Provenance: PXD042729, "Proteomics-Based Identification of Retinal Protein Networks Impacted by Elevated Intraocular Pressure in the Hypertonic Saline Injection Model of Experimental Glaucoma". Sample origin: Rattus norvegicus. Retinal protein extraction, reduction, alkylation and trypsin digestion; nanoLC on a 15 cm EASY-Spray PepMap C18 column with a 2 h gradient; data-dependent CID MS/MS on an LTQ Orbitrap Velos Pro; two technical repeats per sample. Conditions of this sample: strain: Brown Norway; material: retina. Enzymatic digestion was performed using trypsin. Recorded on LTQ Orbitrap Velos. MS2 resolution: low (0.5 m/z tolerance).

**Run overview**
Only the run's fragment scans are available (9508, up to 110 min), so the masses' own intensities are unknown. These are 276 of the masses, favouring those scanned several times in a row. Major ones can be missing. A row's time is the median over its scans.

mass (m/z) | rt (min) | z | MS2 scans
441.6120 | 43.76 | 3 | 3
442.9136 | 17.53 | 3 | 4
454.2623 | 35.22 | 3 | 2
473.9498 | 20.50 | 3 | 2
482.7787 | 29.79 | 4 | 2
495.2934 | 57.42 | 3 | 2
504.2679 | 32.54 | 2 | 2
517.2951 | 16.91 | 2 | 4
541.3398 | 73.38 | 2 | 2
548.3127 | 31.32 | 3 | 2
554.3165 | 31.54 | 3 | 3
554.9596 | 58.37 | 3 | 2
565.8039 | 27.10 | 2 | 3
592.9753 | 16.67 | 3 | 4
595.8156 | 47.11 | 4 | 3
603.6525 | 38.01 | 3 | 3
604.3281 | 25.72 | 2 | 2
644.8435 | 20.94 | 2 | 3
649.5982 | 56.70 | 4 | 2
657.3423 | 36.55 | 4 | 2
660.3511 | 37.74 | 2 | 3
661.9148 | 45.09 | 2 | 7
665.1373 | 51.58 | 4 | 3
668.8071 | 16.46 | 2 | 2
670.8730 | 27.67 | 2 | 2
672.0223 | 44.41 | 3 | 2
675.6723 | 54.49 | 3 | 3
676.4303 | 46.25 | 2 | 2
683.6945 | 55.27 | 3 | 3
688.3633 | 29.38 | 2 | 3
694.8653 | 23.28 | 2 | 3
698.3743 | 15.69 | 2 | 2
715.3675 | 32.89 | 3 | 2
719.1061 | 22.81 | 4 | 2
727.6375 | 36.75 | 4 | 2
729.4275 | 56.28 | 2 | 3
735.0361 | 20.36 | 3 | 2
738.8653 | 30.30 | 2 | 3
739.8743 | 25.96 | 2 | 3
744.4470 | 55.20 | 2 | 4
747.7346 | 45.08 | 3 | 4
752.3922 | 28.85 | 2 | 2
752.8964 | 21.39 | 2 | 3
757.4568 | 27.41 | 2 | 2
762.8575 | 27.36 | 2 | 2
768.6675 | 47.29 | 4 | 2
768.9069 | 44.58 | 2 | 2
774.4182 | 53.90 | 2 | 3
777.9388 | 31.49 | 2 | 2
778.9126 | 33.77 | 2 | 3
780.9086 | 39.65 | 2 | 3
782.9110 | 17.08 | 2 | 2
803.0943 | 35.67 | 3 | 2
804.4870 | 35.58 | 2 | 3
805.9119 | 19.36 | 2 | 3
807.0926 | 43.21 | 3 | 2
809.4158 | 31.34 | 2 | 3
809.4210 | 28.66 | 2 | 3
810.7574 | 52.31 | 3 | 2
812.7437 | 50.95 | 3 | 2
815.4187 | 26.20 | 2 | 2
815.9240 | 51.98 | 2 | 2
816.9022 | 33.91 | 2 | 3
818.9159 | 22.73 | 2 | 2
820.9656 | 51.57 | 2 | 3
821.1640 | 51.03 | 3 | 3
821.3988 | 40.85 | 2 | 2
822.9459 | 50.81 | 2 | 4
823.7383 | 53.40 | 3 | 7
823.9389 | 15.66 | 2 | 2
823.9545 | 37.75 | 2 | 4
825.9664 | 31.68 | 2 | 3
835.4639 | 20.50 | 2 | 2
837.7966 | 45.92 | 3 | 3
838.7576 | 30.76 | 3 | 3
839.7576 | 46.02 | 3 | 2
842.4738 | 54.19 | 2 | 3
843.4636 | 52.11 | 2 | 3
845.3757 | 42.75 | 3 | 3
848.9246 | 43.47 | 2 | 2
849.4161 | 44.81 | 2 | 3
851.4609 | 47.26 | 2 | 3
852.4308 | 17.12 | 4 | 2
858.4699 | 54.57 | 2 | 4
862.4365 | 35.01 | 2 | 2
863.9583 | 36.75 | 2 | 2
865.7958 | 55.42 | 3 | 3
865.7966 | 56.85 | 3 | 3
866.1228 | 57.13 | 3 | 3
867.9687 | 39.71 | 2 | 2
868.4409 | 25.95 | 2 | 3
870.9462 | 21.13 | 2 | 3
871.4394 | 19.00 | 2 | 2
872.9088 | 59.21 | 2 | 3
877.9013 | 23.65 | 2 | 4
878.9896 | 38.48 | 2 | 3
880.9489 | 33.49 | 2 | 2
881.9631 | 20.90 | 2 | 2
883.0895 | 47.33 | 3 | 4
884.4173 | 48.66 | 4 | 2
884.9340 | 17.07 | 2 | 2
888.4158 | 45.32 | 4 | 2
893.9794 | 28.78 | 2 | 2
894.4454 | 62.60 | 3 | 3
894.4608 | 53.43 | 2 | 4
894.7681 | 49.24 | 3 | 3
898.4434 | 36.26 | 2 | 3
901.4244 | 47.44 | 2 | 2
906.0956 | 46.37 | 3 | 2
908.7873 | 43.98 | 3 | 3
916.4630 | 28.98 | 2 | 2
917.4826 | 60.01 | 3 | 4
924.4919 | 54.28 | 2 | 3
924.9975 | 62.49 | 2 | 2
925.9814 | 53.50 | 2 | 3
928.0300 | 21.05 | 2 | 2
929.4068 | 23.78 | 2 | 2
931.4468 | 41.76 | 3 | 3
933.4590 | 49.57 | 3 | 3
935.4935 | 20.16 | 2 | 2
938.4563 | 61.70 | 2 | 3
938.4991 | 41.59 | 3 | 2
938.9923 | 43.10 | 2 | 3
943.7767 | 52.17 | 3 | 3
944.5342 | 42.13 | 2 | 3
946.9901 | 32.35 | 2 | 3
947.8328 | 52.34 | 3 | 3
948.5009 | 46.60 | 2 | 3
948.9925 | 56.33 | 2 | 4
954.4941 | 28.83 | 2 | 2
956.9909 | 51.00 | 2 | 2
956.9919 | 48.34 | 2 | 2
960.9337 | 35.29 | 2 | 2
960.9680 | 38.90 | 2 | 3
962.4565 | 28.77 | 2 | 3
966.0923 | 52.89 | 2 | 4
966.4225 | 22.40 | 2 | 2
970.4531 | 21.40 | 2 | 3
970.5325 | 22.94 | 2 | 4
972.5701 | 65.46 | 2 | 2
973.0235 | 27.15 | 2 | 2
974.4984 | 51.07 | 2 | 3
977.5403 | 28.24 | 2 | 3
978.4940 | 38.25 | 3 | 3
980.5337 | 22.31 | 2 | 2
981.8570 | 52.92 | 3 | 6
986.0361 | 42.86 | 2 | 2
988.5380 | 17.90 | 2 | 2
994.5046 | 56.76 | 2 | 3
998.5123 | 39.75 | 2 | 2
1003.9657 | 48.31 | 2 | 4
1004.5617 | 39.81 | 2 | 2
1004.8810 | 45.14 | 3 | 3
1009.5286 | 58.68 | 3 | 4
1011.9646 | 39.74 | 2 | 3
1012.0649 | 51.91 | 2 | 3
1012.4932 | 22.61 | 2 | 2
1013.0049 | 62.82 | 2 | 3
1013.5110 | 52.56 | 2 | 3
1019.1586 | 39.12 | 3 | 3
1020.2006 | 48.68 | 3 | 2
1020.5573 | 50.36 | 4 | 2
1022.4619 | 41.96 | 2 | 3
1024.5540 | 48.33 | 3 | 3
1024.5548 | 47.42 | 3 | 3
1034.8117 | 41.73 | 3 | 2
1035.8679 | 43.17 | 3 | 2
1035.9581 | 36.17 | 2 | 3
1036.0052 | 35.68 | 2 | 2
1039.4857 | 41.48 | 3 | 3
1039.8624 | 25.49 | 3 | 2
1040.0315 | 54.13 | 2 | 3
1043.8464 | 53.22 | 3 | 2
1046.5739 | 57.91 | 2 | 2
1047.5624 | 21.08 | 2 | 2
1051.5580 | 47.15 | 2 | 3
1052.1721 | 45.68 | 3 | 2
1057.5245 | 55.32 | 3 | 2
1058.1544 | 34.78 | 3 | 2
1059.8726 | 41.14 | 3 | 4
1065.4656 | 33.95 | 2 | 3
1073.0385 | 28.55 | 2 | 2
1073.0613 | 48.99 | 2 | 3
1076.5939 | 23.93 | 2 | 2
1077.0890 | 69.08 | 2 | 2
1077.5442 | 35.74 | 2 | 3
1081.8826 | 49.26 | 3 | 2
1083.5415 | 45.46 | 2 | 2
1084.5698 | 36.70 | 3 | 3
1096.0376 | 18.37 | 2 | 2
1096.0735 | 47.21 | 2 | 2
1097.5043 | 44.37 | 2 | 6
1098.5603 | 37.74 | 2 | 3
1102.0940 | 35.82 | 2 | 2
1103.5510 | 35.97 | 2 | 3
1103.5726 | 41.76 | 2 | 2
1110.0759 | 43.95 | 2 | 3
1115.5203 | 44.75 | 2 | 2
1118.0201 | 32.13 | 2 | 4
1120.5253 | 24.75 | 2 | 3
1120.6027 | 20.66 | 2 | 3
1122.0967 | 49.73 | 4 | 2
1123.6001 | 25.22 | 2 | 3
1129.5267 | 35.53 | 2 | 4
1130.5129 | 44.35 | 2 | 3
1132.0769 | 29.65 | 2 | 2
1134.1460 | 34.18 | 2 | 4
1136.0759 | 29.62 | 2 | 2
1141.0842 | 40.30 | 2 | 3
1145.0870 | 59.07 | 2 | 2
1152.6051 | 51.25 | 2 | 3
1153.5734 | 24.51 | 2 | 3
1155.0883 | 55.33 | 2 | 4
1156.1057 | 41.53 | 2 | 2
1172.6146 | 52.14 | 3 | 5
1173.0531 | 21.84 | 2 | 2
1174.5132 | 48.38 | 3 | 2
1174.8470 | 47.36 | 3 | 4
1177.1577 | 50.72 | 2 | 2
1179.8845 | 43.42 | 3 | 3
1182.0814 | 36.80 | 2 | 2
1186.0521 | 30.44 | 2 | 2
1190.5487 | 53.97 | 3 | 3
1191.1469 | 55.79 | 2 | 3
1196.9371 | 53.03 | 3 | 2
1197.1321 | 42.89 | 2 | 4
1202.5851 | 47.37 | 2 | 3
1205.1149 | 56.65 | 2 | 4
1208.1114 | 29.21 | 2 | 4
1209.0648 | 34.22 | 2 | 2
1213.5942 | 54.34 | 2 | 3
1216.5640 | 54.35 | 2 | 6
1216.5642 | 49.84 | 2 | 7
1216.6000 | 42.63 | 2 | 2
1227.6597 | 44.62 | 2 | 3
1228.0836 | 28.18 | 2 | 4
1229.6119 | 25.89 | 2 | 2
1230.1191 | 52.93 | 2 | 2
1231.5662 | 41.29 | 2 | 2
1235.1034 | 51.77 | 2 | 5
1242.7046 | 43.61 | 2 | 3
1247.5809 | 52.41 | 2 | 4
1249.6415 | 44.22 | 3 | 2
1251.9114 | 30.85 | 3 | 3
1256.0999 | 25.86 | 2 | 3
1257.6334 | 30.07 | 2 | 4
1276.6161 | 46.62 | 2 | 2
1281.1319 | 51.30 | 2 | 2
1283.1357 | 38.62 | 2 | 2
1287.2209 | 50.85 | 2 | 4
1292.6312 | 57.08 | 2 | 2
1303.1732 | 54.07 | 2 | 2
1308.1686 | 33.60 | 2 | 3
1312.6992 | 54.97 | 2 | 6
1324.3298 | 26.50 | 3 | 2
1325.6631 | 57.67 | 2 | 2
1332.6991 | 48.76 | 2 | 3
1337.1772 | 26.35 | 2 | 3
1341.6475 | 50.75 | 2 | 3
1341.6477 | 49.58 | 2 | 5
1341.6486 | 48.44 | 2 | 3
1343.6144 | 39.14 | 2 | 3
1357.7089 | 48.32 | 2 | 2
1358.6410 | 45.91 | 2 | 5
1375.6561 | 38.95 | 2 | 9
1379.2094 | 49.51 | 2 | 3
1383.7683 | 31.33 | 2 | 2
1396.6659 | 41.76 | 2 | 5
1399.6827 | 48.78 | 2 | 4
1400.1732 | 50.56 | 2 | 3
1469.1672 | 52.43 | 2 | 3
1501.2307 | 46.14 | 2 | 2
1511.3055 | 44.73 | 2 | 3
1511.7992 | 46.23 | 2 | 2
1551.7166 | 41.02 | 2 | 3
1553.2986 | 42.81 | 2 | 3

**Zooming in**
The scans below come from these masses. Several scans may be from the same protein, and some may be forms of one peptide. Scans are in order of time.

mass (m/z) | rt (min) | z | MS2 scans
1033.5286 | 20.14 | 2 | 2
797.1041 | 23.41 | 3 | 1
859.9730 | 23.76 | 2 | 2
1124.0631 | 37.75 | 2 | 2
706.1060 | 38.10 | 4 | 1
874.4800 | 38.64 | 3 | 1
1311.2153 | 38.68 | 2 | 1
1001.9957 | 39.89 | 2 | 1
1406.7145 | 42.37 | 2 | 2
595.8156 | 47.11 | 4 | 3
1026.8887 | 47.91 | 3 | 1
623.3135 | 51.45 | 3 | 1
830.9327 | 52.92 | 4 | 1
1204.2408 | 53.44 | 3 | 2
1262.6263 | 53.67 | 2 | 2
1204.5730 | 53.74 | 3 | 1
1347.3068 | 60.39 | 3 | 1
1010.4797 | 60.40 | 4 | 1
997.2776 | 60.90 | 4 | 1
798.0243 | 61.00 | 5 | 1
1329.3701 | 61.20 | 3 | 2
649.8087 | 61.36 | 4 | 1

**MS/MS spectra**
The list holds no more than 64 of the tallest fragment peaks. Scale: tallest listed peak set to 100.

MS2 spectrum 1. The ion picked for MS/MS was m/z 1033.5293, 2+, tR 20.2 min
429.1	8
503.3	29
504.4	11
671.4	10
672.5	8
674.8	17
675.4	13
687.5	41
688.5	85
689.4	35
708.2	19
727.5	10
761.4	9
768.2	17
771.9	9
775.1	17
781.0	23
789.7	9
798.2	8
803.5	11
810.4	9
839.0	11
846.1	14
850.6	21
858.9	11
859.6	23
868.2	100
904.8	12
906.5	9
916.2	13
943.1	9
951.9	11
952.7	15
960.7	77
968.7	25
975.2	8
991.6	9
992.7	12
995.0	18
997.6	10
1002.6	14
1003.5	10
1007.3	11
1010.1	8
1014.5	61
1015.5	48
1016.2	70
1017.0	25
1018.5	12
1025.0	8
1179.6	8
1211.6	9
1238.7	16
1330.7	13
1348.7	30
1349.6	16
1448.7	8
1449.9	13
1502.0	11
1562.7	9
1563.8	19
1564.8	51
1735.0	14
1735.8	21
Interpreted peaks: [(503.3, "y5"), (1211.6, "y11"), (1348.7, "y12 +H"), (781.0, "y14^2 +PD"), (968.7, "b9"), (1238.7, "b11 +NR"), (1448.7, "b13 +PI"), (1563.8, "b14 +N[Deamidated]"), (960.7, "b18^2"), (810.4, "y8-H2O"), (1330.7, "y12-H2O"), (868.2, "y16^2 or b16^2"), (1735.0, "y16 or b16"), (504.4, "y5 13C"), (1349.6, "y12 13C")]
Leading candidate: AFLSSPDHLNRPIN[Deamidated]GNGKQ - medium; AFLSSPDHLNRPINGN[Deamidated]GKQ - very low
The peaks do not settle the modification site.

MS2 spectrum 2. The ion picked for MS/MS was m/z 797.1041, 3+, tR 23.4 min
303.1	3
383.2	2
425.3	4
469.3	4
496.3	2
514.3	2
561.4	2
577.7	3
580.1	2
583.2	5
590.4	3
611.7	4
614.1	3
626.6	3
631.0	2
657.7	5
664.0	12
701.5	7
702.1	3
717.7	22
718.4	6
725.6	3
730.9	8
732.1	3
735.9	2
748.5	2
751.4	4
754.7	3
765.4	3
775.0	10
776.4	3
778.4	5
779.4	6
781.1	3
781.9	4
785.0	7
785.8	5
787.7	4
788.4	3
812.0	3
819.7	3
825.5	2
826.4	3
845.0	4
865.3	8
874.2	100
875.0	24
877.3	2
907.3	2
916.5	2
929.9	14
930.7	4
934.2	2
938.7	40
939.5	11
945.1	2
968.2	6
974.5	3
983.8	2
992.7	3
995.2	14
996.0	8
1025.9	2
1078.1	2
Interpreted peaks: [(775.0, "y15^2"), (825.5, "y16^2 +T"), (874.2, "y17^2 +P"), (995.2, "y19^2 +LE"), (664.0, "y19^3"), (514.3, "b5"), (383.2, "b4-H2O"), (717.7, "y14^2 or b14-H2O^2"), (865.3, "y17-H2O^2 or y17-NH3^2"), (929.9, "y18-H2O^2 or y18-NH3^2"), (938.7, "y18^2 or y9")]
Leading candidate: EASLLEPTDKQPAAGLPGRPVSR - fairly high

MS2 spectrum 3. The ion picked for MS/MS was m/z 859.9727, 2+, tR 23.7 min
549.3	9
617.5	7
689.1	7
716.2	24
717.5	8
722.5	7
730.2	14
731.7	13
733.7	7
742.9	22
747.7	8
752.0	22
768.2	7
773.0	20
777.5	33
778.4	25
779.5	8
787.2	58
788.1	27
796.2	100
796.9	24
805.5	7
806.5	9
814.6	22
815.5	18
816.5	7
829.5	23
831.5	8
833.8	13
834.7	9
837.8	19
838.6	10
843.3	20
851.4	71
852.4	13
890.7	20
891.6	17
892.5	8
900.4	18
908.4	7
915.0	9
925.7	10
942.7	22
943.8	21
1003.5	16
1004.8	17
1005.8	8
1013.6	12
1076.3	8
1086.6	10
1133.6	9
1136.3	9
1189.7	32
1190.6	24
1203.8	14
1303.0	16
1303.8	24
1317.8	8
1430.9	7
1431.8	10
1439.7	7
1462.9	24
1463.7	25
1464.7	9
Interpreted peaks: [(617.5, "y6"), (777.5, "y7 +C[Carbamidomethyl]"), (890.7, "y8 +I"), (1003.5, "y9 +L"), (1189.7, "y11 +GE"), (1303.0, "y12 +L"), (1462.9, "y13 +C[Carbamidomethyl]"), (796.2, "y14^2 +K"), (829.5, "b7"), (942.7, "b8 +I"), (1203.8, "b10 +C[Carbamidomethyl]T"), (1430.9, "b12 +LN"), (787.2, "b14^2 or y14-H2O^2"), (851.4, "parent-H2O^2"), (1190.6, "y11 13C"), (1463.7, "y13 13C")]
Leading candidate: KKC[Carbamidomethyl]LGELIC[Carbamidomethyl]TLNAAK - high

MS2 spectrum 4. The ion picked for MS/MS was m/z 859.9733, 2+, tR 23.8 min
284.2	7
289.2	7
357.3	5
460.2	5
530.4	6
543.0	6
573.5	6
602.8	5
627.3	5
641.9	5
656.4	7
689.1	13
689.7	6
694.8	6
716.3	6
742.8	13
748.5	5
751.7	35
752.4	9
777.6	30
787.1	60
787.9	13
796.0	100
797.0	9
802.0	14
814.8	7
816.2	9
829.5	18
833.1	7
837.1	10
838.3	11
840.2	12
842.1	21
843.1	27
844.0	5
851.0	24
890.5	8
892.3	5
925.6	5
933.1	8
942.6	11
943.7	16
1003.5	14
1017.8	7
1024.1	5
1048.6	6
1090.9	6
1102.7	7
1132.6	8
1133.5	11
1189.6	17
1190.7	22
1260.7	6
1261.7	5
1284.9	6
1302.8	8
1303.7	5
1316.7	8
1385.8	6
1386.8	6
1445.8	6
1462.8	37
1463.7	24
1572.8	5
The same precursor as scan 3 and at about the same time. Shared peaks include that scan's b8, y7, y8, y9, y11, y12, y13 and y14^2.
Interpreted peaks: [(289.2, "y3 +AAK"), (777.6, "y7"), (890.5, "y8 +I"), (1003.5, "y9 +L"), (1132.6, "y10 +E"), (1189.6, "y11 +G"), (1302.8, "y12 +L"), (1462.8, "y13 +C[Carbamidomethyl]"), (796.0, "y14^2 +K"), (530.4, "b4"), (716.3, "b6 +GE"), (829.5, "b7 +L"), (942.6, "b8 +I"), (1102.7, "b9 +C[Carbamidomethyl]"), (1316.7, "b11 +TL"), (751.7, "b13^2 +NA"), (1445.8, "y13-NH3"), (925.6, "b8-NH3"), (787.1, "b14^2 or y14-H2O^2"), (851.0, "parent-H2O^2"), (1303.7, "y12 13C"), (1463.7, "y13 13C")]
Leading candidate: KKC[Carbamidomethyl]LGELIC[Carbamidomethyl]TLNAAK - high

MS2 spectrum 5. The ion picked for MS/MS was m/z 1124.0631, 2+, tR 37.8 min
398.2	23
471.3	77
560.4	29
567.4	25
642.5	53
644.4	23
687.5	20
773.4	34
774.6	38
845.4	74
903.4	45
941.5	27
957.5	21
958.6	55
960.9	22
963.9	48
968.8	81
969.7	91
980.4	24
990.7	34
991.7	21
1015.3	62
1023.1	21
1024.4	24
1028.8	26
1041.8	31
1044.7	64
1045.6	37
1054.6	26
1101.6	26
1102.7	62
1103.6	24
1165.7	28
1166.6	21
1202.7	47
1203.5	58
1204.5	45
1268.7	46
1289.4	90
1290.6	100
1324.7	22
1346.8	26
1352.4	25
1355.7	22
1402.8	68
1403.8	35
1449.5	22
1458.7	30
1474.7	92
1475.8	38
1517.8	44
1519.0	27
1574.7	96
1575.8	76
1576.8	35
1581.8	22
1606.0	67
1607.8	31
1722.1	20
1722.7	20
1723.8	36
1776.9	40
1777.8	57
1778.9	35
Interpreted peaks: [(471.3, "y4"), (642.5, "y6 +GN"), (773.4, "y7 +M"), (957.5, "y9 +AI"), (1044.7, "y10 +S"), (1202.7, "y12 +SA"), (1289.4, "y13 +S"), (1402.8, "y14 +L"), (1517.8, "y15 +D"), (1574.7, "y16 +G"), (1722.1, "y17 +F"), (398.2, "b3 +YFS"), (845.4, "b7"), (958.6, "b8 +L"), (1203.5, "b11 +SSA"), (1290.6, "b12 +S"), (1474.7, "b14 +AI"), (1606.0, "b15 +M"), (1776.9, "b17 +GN"), (567.4, "y5-H2O"), (941.5, "b8-NH3"), (1204.5, "b11 13C"), (1403.8, "y14 13C"), (1475.8, "b14 13C"), (1575.8, "y16 13C")]
Leading candidate: YFSKFGDLSSASAIMGNPQVK - high

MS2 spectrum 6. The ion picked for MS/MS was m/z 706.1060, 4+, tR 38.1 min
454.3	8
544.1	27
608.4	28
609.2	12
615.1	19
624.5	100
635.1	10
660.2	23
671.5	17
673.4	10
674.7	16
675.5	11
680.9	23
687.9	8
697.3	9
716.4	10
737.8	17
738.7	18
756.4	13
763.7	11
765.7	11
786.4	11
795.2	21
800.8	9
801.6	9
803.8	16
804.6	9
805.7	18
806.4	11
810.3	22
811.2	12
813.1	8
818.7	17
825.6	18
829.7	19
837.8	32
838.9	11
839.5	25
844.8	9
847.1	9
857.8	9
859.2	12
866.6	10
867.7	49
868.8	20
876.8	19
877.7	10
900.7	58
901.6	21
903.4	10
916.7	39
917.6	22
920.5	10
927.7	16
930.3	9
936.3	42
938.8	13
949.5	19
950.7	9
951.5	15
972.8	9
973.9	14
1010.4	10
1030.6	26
Interpreted peaks: [(737.8, "y14^2"), (936.3, "y17^2 +HEM"), (673.4, "b6"), (786.4, "b7 +L"), (949.5, "b8 +Y"), (916.7, "b16^2"), (950.7, "b8 13C")]
Leading candidate: TREGNDLYHEMIESGVINLKDATSK as its M+1 isotope - fairly high

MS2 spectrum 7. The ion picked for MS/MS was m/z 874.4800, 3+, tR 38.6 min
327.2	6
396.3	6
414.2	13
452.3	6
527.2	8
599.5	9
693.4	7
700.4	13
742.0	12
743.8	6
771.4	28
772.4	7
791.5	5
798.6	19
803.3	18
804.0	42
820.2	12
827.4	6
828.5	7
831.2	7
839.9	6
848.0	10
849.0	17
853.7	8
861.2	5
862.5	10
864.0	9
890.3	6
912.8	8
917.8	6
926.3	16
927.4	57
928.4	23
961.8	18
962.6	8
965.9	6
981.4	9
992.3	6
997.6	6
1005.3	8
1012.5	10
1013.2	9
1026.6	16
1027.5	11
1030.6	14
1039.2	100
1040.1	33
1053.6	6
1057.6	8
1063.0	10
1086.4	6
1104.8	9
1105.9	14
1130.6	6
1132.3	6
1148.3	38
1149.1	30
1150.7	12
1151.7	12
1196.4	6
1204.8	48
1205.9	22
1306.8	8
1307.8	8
Interpreted peaks: [(452.3, "y3 +YNR"), (700.4, "y5 +TF"), (771.4, "y6 +A"), (927.4, "y8 +GV"), (1026.6, "y9 +V"), (827.4, "y14^2"), (1039.2, "y18^2"), (1104.8, "y19^2 +M"), (1148.3, "y20^2 +S"), (1204.8, "y21^2 +L"), (327.2, "b3 +NVL"), (414.2, "b4 +S"), (742.0, "b13^2"), (798.6, "b14^2 +I"), (848.0, "b15^2 +V"), (926.3, "b17^2 +GV"), (961.8, "b18^2 +A"), (1012.5, "b19^2 +T"), (396.3, "b4-H2O"), (772.4, "y6 13C"), (928.4, "y8 13C"), (1027.5, "y9 13C")]
Leading candidate: NVLSMPIVNKKEEIVGVATFYNR - high

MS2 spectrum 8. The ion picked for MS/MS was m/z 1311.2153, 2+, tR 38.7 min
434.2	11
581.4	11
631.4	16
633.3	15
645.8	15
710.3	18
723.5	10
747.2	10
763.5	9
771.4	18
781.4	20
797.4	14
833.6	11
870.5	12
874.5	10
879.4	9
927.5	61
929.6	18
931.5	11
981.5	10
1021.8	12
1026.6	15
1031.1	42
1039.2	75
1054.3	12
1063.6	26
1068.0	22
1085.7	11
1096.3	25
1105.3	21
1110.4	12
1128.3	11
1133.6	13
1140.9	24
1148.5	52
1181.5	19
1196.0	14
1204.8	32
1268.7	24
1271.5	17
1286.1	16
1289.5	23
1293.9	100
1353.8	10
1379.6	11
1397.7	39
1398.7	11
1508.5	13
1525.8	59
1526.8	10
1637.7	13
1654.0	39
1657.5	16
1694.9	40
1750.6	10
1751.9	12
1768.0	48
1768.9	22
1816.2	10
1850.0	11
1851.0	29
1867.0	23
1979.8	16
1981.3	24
The same neutral mass as scan 7, in a different charge state and at about the same time. The peaks in common include that scan's y6, y8, y9, y18^2, y20^2 and y21^2.
Interpreted peaks: [(771.4, "y6"), (870.5, "y7 +V"), (927.5, "y8 +G"), (1026.6, "y9 +V"), (1268.7, "y11 +EI"), (1397.7, "y12 +E"), (1525.8, "y13 +K"), (763.5, "y13^2"), (1654.0, "y14 +K"), (1768.0, "y15 +N"), (1867.0, "y16 +V"), (1039.2, "y18^2 +PI"), (1148.5, "y20^2 +SM"), (1204.8, "y21^2 +L"), (1353.8, "b12"), (1694.9, "b15 +EIV"), (1751.9, "b16 +G"), (1851.0, "b17 +V"), (1085.7, "b20^2 +ATF"), (434.2, "y3-H2O"), (1850.0, "y16-NH3"), (1398.7, "y12 13C"), (1526.8, "y13 13C"), (1768.9, "y15 13C")]
Leading candidate: NVLSMPIVNKKEEIVGVATFYNR - high

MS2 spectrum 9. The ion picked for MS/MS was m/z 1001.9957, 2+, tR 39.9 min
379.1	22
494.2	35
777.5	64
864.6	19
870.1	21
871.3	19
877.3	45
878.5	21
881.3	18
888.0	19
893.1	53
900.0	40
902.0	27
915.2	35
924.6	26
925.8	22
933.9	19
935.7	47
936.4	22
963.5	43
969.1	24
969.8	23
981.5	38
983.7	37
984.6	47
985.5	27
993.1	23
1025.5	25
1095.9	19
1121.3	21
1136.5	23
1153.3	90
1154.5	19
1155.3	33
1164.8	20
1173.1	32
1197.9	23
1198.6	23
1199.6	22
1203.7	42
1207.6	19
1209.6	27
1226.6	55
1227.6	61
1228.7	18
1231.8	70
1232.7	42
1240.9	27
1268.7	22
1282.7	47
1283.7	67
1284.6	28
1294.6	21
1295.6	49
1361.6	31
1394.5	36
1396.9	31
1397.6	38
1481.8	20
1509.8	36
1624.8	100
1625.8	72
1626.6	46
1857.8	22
Interpreted peaks: [(379.1, "y3 +MTK"), (494.2, "y4 +D"), (777.5, "y7 +GLL"), (963.5, "y9 +SV"), (1282.7, "y11 +RY"), (1397.6, "y12 +D"), (893.1, "y15^2 +LNC[Carbamidomethyl]"), (877.3, "b7"), (1226.6, "b10 +YSV"), (1283.7, "b11 +G"), (1509.8, "b13 +LL"), (1624.8, "b14 +D"), (1209.6, "b10-NH3"), (1198.6, "a10"), (993.1, "parent-H2O^2"), (878.5, "b7 13C"), (1284.6, "b11 13C"), (1625.8, "b14 13C")]
Leading candidate: AFLNC[Carbamidomethyl]DRYSVGLLDMTK - high

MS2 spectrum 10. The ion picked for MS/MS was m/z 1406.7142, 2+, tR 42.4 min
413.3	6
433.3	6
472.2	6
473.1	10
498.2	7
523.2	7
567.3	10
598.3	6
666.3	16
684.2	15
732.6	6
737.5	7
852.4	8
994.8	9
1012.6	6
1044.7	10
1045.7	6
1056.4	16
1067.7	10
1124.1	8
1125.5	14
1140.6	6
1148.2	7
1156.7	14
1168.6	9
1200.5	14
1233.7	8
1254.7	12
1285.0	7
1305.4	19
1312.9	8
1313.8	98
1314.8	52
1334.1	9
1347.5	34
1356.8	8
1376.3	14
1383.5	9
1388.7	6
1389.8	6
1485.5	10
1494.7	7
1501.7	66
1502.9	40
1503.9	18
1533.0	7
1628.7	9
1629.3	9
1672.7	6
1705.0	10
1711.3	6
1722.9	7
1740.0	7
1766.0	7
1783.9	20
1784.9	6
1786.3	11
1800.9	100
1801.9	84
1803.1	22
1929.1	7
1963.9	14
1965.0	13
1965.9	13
Interpreted peaks: [(433.3, "y4"), (1044.7, "y10"), (1501.7, "y15"), (852.4, "y17^2 +SD"), (1800.9, "y18 +P"), (1963.9, "y19 +Y"), (1056.4, "y20^2 +F"), (1313.8, "y25^2"), (1012.6, "b9"), (1783.9, "y18-NH3"), (684.2, "b7-H2O"), (1168.6, "a11"), (1045.7, "y10 13C"), (1784.9, "y18-NH3 13C"), (1801.9, "y18 13C"), (1965.0, "y19 13C")]
Leading candidate: SVPMSTVFYPSDGVATEKAVELAANTK - fairly high

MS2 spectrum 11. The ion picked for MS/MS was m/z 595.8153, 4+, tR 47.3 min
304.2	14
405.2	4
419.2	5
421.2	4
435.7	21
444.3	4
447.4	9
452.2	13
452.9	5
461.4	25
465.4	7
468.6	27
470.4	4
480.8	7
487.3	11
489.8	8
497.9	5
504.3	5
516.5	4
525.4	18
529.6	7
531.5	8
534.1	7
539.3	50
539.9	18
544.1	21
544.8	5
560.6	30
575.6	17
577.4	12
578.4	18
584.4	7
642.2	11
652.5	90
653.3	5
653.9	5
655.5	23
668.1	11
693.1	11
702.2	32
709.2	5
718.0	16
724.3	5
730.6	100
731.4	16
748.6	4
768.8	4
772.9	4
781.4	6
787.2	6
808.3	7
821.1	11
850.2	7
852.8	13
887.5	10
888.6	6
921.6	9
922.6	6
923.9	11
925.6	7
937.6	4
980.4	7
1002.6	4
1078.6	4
Interpreted peaks: [(304.2, "y2 +ER"), (419.2, "y3 +D"), (560.6, "y9^2"), (652.5, "y11^2 +IA"), (702.2, "y12^2 +V"), (468.6, "y12^3"), (730.6, "y13^2 +G"), (487.3, "y13^3"), (544.1, "y15^3 +GL"), (923.9, "y17^2 +SE"), (808.3, "b8"), (921.6, "b9 +L"), (461.4, "b9^2"), (539.3, "b11^2 +GV"), (693.1, "y12-H2O^2 or b20^3"), (922.6, "b9 13C")]
Leading candidate: VNHALSEGLGVIAC[Carbamidomethyl]IGEKLDER - fairly high

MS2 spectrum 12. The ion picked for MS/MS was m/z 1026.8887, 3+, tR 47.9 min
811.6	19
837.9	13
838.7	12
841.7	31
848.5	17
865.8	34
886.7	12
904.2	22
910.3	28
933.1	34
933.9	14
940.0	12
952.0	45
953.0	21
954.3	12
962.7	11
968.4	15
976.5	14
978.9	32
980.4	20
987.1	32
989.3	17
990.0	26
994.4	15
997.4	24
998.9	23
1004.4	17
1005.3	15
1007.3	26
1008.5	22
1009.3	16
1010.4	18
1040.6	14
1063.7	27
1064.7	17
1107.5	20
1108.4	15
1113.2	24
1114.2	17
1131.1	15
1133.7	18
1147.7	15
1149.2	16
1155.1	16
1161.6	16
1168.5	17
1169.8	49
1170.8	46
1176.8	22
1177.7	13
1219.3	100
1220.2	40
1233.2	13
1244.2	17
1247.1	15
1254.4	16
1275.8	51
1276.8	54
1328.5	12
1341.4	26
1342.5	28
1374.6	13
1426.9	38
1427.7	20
Interpreted peaks: [(1107.5, "y10"), (841.7, "y15^2"), (978.9, "y17^2 +HH"), (1007.3, "y18^2 +G"), (1063.7, "y19^2 +L"), (1113.2, "y20^2 +V"), (1169.8, "y21^2 +I"), (1219.3, "y22^2 +V"), (1275.8, "y23^2 +I"), (1341.4, "y24^2 +M"), (1426.9, "y26^2 +GN"), (848.5, "b16^2"), (987.1, "b18^2 +EF"), (1108.4, "y10 13C")]
Leading candidate: LLGNMIVIVLGHHLGKEFSPC[Carbamidomethyl]AQAAFQK - high

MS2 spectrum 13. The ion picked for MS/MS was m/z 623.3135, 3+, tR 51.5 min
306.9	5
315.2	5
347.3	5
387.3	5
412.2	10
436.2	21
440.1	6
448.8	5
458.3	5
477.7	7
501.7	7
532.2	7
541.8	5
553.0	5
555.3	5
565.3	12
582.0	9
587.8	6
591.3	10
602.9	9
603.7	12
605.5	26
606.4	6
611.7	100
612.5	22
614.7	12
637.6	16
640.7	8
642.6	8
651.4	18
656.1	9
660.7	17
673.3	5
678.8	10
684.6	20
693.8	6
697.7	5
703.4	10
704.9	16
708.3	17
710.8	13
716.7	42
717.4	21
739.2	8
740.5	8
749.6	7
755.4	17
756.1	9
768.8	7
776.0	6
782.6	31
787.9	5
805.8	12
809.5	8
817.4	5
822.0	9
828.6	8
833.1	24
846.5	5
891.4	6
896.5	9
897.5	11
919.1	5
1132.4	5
Interpreted peaks: [(436.2, "y4"), (749.6, "y7 +SLL"), (896.5, "y8 +F"), (448.8, "y8^2"), (555.3, "b5"), (306.9, "b6^2 +G"), (740.5, "b7 +Q"), (603.7, "b11^2"), (660.7, "b12^2 +L"), (716.7, "b13^2 +L"), (782.6, "b14^2 +M"), (833.1, "b15^2 +T"), (828.6, "y15-H2O^2"), (412.2, "b8-H2O^2"), (651.4, "b12-H2O^2")]
Leading candidate: HGFNVGQTMFSLLMTGK - high

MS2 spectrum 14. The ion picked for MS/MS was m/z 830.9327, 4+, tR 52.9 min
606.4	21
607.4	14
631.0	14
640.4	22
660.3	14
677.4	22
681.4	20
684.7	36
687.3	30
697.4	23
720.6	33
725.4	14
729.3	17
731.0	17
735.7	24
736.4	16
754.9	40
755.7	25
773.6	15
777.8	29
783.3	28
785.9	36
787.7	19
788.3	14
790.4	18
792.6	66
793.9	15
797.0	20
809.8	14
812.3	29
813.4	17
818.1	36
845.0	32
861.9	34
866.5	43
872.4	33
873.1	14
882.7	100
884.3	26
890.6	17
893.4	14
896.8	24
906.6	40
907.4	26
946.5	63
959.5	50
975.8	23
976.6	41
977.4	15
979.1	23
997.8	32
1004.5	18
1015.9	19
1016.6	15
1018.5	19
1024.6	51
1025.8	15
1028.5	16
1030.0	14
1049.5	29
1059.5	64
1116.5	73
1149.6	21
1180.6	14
Interpreted peaks: [(606.4, "y5"), (790.4, "y7 +IA"), (946.5, "y9 +GV"), (1059.5, "y10 +L"), (1116.5, "y11 +G"), (997.8, "y19^2"), (754.9, "b21^3"), (792.6, "b22^3 +L"), (884.3, "y17^2 or y25^3")]
Leading candidate: HIFGESDELIGQKVNHALSEGLGVIAC[Carbamidomethyl]IGEK - fairly high

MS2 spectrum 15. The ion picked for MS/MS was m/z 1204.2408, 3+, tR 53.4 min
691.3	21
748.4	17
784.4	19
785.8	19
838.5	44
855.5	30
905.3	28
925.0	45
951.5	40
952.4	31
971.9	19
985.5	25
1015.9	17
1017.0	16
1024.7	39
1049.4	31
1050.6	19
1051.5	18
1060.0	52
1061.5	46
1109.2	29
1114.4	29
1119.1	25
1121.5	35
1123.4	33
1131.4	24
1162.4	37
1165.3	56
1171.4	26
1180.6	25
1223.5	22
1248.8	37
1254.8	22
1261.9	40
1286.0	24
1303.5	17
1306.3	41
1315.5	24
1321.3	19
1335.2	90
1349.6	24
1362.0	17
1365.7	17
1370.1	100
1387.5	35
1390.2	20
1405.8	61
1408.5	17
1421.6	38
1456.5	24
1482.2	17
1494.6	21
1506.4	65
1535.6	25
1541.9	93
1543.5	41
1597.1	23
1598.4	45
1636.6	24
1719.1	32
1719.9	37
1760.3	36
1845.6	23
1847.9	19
Interpreted peaks: [(691.3, "y5"), (838.5, "y6 +F"), (951.5, "y7 +L"), (1121.5, "y9 +AV"), (1365.7, "y11 +IM"), (1494.6, "y12 +E"), (1165.3, "y20^2"), (1261.9, "y22^2 +GH"), (1370.1, "y25^2 +AGS"), (1506.4, "y28^2 +TTA"), (1541.9, "y29^2 +A"), (1123.4, "b23^2"), (1387.5, "b28^2"), (1719.1, "b33^2"), (1114.4, "b23-H2O^2"), (784.4, "b17^2 or b8-H2O"), (855.5, "b9-H2O or b18-H2O^2"), (952.4, "y7 13C")]
Leading candidate: ISSIQATTAAGSGHPTSC[Carbamidomethyl]C[Carbamidomethyl]SAAEIMAVLFFHTMR - fairly high

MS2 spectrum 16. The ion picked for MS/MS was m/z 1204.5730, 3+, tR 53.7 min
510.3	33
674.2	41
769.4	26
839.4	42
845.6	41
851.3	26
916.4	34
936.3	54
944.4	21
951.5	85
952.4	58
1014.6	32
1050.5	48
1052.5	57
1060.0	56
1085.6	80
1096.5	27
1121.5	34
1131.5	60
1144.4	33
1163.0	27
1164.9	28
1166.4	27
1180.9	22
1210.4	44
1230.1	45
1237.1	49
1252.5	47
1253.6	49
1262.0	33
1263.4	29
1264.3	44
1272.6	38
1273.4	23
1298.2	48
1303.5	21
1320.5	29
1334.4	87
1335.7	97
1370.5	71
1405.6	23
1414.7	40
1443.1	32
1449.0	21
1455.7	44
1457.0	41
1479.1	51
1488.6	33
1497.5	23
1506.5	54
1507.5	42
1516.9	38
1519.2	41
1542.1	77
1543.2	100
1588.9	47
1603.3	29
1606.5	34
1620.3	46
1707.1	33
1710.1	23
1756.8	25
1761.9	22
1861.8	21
Interpreted peaks: [(951.5, "y7"), (1050.5, "y8 +V"), (1121.5, "y9 +A"), (1252.5, "y10 +M"), (1164.9, "y20^2"), (1262.0, "y22^2 +GH"), (1334.4, "y24^2 +GS"), (1405.6, "y26^2 +AA"), (1455.7, "y27^2 +T"), (1506.5, "y28^2 +T"), (1542.1, "y29^2 +A"), (944.4, "b10 or b19^2"), (1497.5, "y28-H2O^2 or y28-NH3^2"), (1710.1, "b33-H2O^2 or b33-NH3^2"), (952.4, "y7 13C")]
Leading candidate: ISSIQATTAAGSGHPTSC[Carbamidomethyl]C[Carbamidomethyl]SAAEIMAVLFFHTMR as its M+1 isotope - medium

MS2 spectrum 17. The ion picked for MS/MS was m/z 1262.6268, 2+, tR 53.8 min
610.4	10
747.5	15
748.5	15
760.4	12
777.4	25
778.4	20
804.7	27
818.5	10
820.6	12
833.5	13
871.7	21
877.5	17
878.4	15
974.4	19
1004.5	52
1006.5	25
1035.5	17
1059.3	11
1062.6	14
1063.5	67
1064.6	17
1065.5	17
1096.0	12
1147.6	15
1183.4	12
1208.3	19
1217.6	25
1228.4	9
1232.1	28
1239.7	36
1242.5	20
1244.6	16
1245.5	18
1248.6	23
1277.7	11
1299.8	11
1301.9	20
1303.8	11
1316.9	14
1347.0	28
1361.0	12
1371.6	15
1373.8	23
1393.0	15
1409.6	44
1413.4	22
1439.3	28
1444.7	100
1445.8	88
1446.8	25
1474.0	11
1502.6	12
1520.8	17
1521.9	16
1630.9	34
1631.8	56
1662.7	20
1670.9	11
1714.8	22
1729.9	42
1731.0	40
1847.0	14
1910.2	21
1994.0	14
Interpreted peaks: [(747.5, "y7"), (818.5, "y8 +A"), (1004.5, "y10 +GE"), (1248.6, "y12 +LM"), (1444.7, "y14 +PV"), (1630.9, "y15 +W"), (1729.9, "y16 +V"), (1520.8, "b12"), (777.4, "b6-H2O"), (877.5, "b7-NH3"), (1062.6, "b8-H2O"), (1063.5, "b8-NH3"), (1847.0, "a16"), (1064.6, "b8-NH3 13C"), (1445.8, "y14 13C"), (1521.9, "b12 13C"), (1731.0, "y16 13C")]
Leading candidate: QKEFFDVWPVLMGEAPAYSGPR - fairly high

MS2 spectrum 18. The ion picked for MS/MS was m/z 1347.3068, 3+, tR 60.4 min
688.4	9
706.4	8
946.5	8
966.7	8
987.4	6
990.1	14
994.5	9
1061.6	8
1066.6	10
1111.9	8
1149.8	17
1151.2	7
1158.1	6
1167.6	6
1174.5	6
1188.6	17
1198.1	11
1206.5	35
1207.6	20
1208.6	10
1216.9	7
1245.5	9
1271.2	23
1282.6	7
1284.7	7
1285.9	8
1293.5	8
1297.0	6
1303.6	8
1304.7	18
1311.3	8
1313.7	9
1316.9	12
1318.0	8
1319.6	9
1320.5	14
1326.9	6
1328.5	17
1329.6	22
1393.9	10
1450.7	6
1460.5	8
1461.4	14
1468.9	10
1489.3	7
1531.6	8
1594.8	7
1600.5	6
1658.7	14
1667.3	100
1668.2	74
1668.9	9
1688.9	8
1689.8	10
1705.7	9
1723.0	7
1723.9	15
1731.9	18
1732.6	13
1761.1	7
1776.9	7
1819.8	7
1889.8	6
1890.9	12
Interpreted peaks: [(994.5, "y8"), (1206.5, "y10 +PD"), (1319.6, "y11 +L"), (1705.7, "y14 +QEE"), (966.7, "y16^2 +IL"), (1066.6, "y18^2 +AE"), (1316.9, "y22^2"), (1461.4, "y24^2 +C[Carbamidomethyl]E"), (1667.3, "y27^2 +PWE"), (1731.9, "y28^2 +E"), (1271.2, "y31^3 +YGK"), (706.4, "b6"), (990.1, "b16^2"), (1167.6, "b19^2 +EIL"), (1188.6, "y10-H2O"), (1688.9, "y14-NH3"), (1723.0, "y28-H2O^2"), (688.4, "b6-H2O"), (1890.9, "b15-NH3"), (1207.6, "y10 13C"), (1689.8, "y14-NH3 13C")]
Leading candidate: EVYGKEPWEC[Carbamidomethyl]EEEELAEILQEELPDAEKYEINK as its M+1 isotope - fairly high

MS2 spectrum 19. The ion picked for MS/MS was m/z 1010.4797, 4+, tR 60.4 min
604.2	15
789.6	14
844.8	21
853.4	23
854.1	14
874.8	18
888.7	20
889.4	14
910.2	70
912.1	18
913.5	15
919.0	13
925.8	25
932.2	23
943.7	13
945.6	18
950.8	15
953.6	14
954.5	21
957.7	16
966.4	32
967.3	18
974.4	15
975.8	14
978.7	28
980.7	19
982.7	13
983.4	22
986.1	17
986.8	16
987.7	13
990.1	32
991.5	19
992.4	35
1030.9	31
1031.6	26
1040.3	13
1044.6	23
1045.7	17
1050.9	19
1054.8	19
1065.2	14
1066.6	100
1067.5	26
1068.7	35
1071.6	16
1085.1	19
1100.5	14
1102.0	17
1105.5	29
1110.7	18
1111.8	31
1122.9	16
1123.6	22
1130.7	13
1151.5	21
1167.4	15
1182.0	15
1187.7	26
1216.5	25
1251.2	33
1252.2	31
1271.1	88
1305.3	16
Interpreted peaks: [(789.6, "y13^2"), (910.2, "y15^2 +LQ"), (966.4, "y16^2 +I"), (1030.9, "y17^2 +E"), (1066.6, "y18^2 +A"), (1187.7, "y20^2 +EL"), (1271.1, "y31^3"), (954.5, "b15^2"), (990.1, "b16^2 +A"), (1054.8, "b17^2 +E"), (1100.5, "b9-H2O")]
Leading candidate: EVYGKEPWEC[Carbamidomethyl]EEEELAEILQEELPDAEKYEINK - fairly high

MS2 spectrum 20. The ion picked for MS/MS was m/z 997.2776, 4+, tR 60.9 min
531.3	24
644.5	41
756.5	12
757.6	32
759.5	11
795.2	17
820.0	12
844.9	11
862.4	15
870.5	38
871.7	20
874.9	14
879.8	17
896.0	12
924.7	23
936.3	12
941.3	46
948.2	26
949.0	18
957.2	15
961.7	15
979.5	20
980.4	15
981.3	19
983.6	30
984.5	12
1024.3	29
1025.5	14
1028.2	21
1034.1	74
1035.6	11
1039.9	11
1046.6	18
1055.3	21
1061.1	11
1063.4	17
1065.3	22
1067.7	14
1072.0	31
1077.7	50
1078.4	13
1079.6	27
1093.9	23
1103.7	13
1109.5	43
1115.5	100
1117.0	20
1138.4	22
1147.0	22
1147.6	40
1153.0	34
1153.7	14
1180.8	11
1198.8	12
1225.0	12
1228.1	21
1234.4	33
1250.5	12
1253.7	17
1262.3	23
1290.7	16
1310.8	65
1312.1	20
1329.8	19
Interpreted peaks: [(531.3, "y4"), (644.5, "y5 +L"), (757.6, "y6 +L"), (870.5, "y7 +I"), (1198.8, "y11"), (1063.4, "y20^2"), (1329.8, "b12"), (795.2, "b14^2 +C[Carbamidomethyl]V"), (981.3, "b18^2"), (1138.4, "b21^2 +ENA"), (1253.7, "b23^2 +C[Carbamidomethyl]A"), (1310.8, "b24^2 +N"), (1077.7, "b31^3"), (1153.0, "b33^3 +LL"), (1180.8, "y11-H2O"), (871.7, "y7 13C")]
Leading candidate: SLLGKDVLFLKDC[Carbamidomethyl]VGSEVENAC[Carbamidomethyl]ANPAAGTVILLENLR - fairly high

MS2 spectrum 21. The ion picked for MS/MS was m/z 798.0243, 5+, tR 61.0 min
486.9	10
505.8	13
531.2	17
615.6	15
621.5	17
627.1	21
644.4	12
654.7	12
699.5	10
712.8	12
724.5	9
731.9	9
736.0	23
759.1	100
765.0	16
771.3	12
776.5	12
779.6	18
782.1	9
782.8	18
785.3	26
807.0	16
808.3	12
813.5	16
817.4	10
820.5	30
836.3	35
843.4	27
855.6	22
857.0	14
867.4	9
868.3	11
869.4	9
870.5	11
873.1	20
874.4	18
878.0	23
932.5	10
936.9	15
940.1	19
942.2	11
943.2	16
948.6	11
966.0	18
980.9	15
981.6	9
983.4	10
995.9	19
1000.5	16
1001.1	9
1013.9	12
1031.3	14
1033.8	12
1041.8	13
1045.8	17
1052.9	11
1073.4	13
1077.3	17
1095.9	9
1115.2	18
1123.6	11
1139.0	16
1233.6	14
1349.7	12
Same neutral mass as scan 20, in a different charge state and at about the same time. Shared peaks include scan 20's b18^2, y4, y5 and y7.
Interpreted peaks: [(531.2, "y4"), (644.4, "y5 +L"), (870.5, "y7 +IL"), (980.9, "b18^2"), (1045.8, "b19^2 +E"), (759.1, "b21^3 +NA"), (836.3, "b23^3 +C[Carbamidomethyl]A")]
Leading candidate: SLLGKDVLFLKDC[Carbamidomethyl]VGSEVENAC[Carbamidomethyl]ANPAAGTVILLENLR - fairly high

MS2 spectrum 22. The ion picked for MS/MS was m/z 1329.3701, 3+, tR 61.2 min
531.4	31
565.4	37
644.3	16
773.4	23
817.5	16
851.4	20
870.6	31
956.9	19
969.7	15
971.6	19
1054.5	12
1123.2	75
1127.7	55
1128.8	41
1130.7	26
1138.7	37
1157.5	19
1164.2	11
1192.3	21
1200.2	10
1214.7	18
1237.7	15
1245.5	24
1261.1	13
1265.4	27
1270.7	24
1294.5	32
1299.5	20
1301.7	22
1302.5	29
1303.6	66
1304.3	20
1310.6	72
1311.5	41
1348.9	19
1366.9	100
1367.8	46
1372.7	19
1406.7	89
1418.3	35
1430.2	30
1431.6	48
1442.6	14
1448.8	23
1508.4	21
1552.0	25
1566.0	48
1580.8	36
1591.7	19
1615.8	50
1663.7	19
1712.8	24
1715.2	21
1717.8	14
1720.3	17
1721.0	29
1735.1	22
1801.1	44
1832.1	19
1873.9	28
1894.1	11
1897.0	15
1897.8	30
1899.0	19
Same neutral mass as scan 21, in a different charge state and at about the same time. The peaks in common include scan 21's y4, y5 and y7.
Interpreted peaks: [(531.4, "y4"), (644.3, "y5 +L"), (870.6, "y7 +IL"), (969.7, "y8 +V"), (1127.7, "y10 +GT"), (1366.9, "y13 +PAA"), (1552.0, "y15 +AN"), (1897.0, "y18 +NAC[Carbamidomethyl]"), (1580.8, "y29^2"), (1214.7, "b11"), (1310.6, "b24^2"), (1430.2, "b27^2 +PAA"), (1615.8, "b31^2"), (1301.7, "b24-H2O^2 or a12"), (1128.8, "y10 13C"), (1367.8, "y13 13C")]
Leading candidate: SLLGKDVLFLKDC[Carbamidomethyl]VGSEVENAC[Carbamidomethyl]ANPAAGTVILLENLR - fairly high

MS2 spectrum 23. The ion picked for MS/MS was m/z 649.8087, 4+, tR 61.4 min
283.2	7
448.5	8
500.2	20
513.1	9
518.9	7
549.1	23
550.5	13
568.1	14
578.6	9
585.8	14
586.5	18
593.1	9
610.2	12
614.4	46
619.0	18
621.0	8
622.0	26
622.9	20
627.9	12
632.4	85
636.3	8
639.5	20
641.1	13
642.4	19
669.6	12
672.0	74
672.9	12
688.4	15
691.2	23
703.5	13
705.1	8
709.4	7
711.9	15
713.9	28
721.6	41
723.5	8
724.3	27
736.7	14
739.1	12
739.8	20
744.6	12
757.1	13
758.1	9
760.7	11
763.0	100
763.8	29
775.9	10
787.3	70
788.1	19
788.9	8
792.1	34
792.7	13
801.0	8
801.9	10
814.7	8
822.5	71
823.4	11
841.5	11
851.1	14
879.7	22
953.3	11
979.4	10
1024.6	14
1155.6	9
Interpreted peaks: [(792.1, "y6"), (550.5, "y8^2 +FC[Carbamidomethyl]"), (672.0, "y11^2 +TAA"), (448.5, "y11^3"), (721.6, "y12^2 +V"), (787.3, "y13^2 +M"), (822.5, "y14^2 +A"), (610.2, "y16^3 +AL"), (979.4, "y17^2 +E"), (763.0, "y20^3 +TDL"), (953.3, "b8"), (1024.6, "b9 +A"), (1155.6, "b10 +M"), (627.9, "b11^2 +V"), (713.9, "b13^2 +TA"), (619.0, "b11-H2O^2"), (705.1, "b13-H2O^2"), (283.2, "a2")]
Leading candidate: YFTDLEALAMVTAAFC[Carbamidomethyl]HDIDHR - high

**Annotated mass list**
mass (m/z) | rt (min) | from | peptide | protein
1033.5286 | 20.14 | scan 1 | AFLSSPDHLNRPIN[Deamidated]GNGKQ (site uncertain) | Gstp1
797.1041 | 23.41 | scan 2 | EASLLEPTDKQPAAGLPGRPVSR | Mapt
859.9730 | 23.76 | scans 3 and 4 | KKC[Carbamidomethyl]LGELIC[Carbamidomethyl]TLNAAK | Tpi1
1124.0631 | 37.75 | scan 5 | YFSKFGDLSSASAIMGNPQVK | Hemoglobin subunit beta-2 (P11517) (or a close relative)
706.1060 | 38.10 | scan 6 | TREGNDLYHEMIESGVINLKDATSK as its M+1 isotope | Atp5f1b
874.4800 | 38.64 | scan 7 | NVLSMPIVNKKEEIVGVATFYNR | Pde6a
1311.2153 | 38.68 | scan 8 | NVLSMPIVNKKEEIVGVATFYNR | Pde6a
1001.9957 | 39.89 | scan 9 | AFLNC[Carbamidomethyl]DRYSVGLLDMTK | Pde6a
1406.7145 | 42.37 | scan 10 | SVPMSTVFYPSDGVATEKAVELAANTK | Tkt
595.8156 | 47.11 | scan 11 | VNHALSEGLGVIAC[Carbamidomethyl]IGEKLDER | Tpi1
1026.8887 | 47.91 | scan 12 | LLGNMIVIVLGHHLGKEFSPC[Carbamidomethyl]AQAAFQK | a variant or close relative of Hemoglobin subunit beta-2 (P11517)
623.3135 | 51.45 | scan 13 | HGFNVGQTMFSLLMTGK | Pde6a
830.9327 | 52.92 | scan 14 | HIFGESDELIGQKVNHALSEGLGVIAC[Carbamidomethyl]IGEK | Tpi1
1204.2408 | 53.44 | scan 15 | ISSIQATTAAGSGHPTSC[Carbamidomethyl]C[Carbamidomethyl]SAAEIMAVLFFHTMR | Tkt
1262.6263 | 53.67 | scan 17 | QKEFFDVWPVLMGEAPAYSGPR | Pde6a
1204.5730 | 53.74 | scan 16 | ISSIQATTAAGSGHPTSC[Carbamidomethyl]C[Carbamidomethyl]SAAEIMAVLFFHTMR as its M+1 isotope (uncertain) | Tkt, if the peptide is right
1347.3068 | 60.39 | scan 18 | EVYGKEPWEC[Carbamidomethyl]EEEELAEILQEELPDAEKYEINK as its M+1 isotope | Pde6a
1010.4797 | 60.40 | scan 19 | EVYGKEPWEC[Carbamidomethyl]EEEELAEILQEELPDAEKYEINK | Pde6a
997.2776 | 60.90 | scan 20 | SLLGKDVLFLKDC[Carbamidomethyl]VGSEVENAC[Carbamidomethyl]ANPAAGTVILLENLR | Pgk1
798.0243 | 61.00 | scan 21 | SLLGKDVLFLKDC[Carbamidomethyl]VGSEVENAC[Carbamidomethyl]ANPAAGTVILLENLR | Pgk1
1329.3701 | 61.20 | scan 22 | SLLGKDVLFLKDC[Carbamidomethyl]VGSEVENAC[Carbamidomethyl]ANPAAGTVILLENLR | Pgk1
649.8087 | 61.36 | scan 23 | YFTDLEALAMVTAAFC[Carbamidomethyl]HDIDHR | Pde6a

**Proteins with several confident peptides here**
- Scans 3, 4, 11 and 14: 3 peptides of Triosephosphate isomerase (Tpi1, P48500). These scans cover residues 19-33 and 101-135 of its 249 residues.
- Scans 5 and 12: 2 peptides of Hemoglobin subunit beta-2 (P11517) or of its close relatives.
- Scans 7, 8, 9, 13, 17, 18, 19 and 23: 6 peptides of Phosphodiesterase (Pde6a, D3Z8C9). These scans cover residues 268-306, 384-406, 473-505, 563-579 and 583-604 of its 860 residues.
- Scans 10 and 15: 2 peptides of Transketolase (Tkt, P50137). These scans cover residues 24-57 and 439-465 of its 623 residues. Scan 16 may belong here too.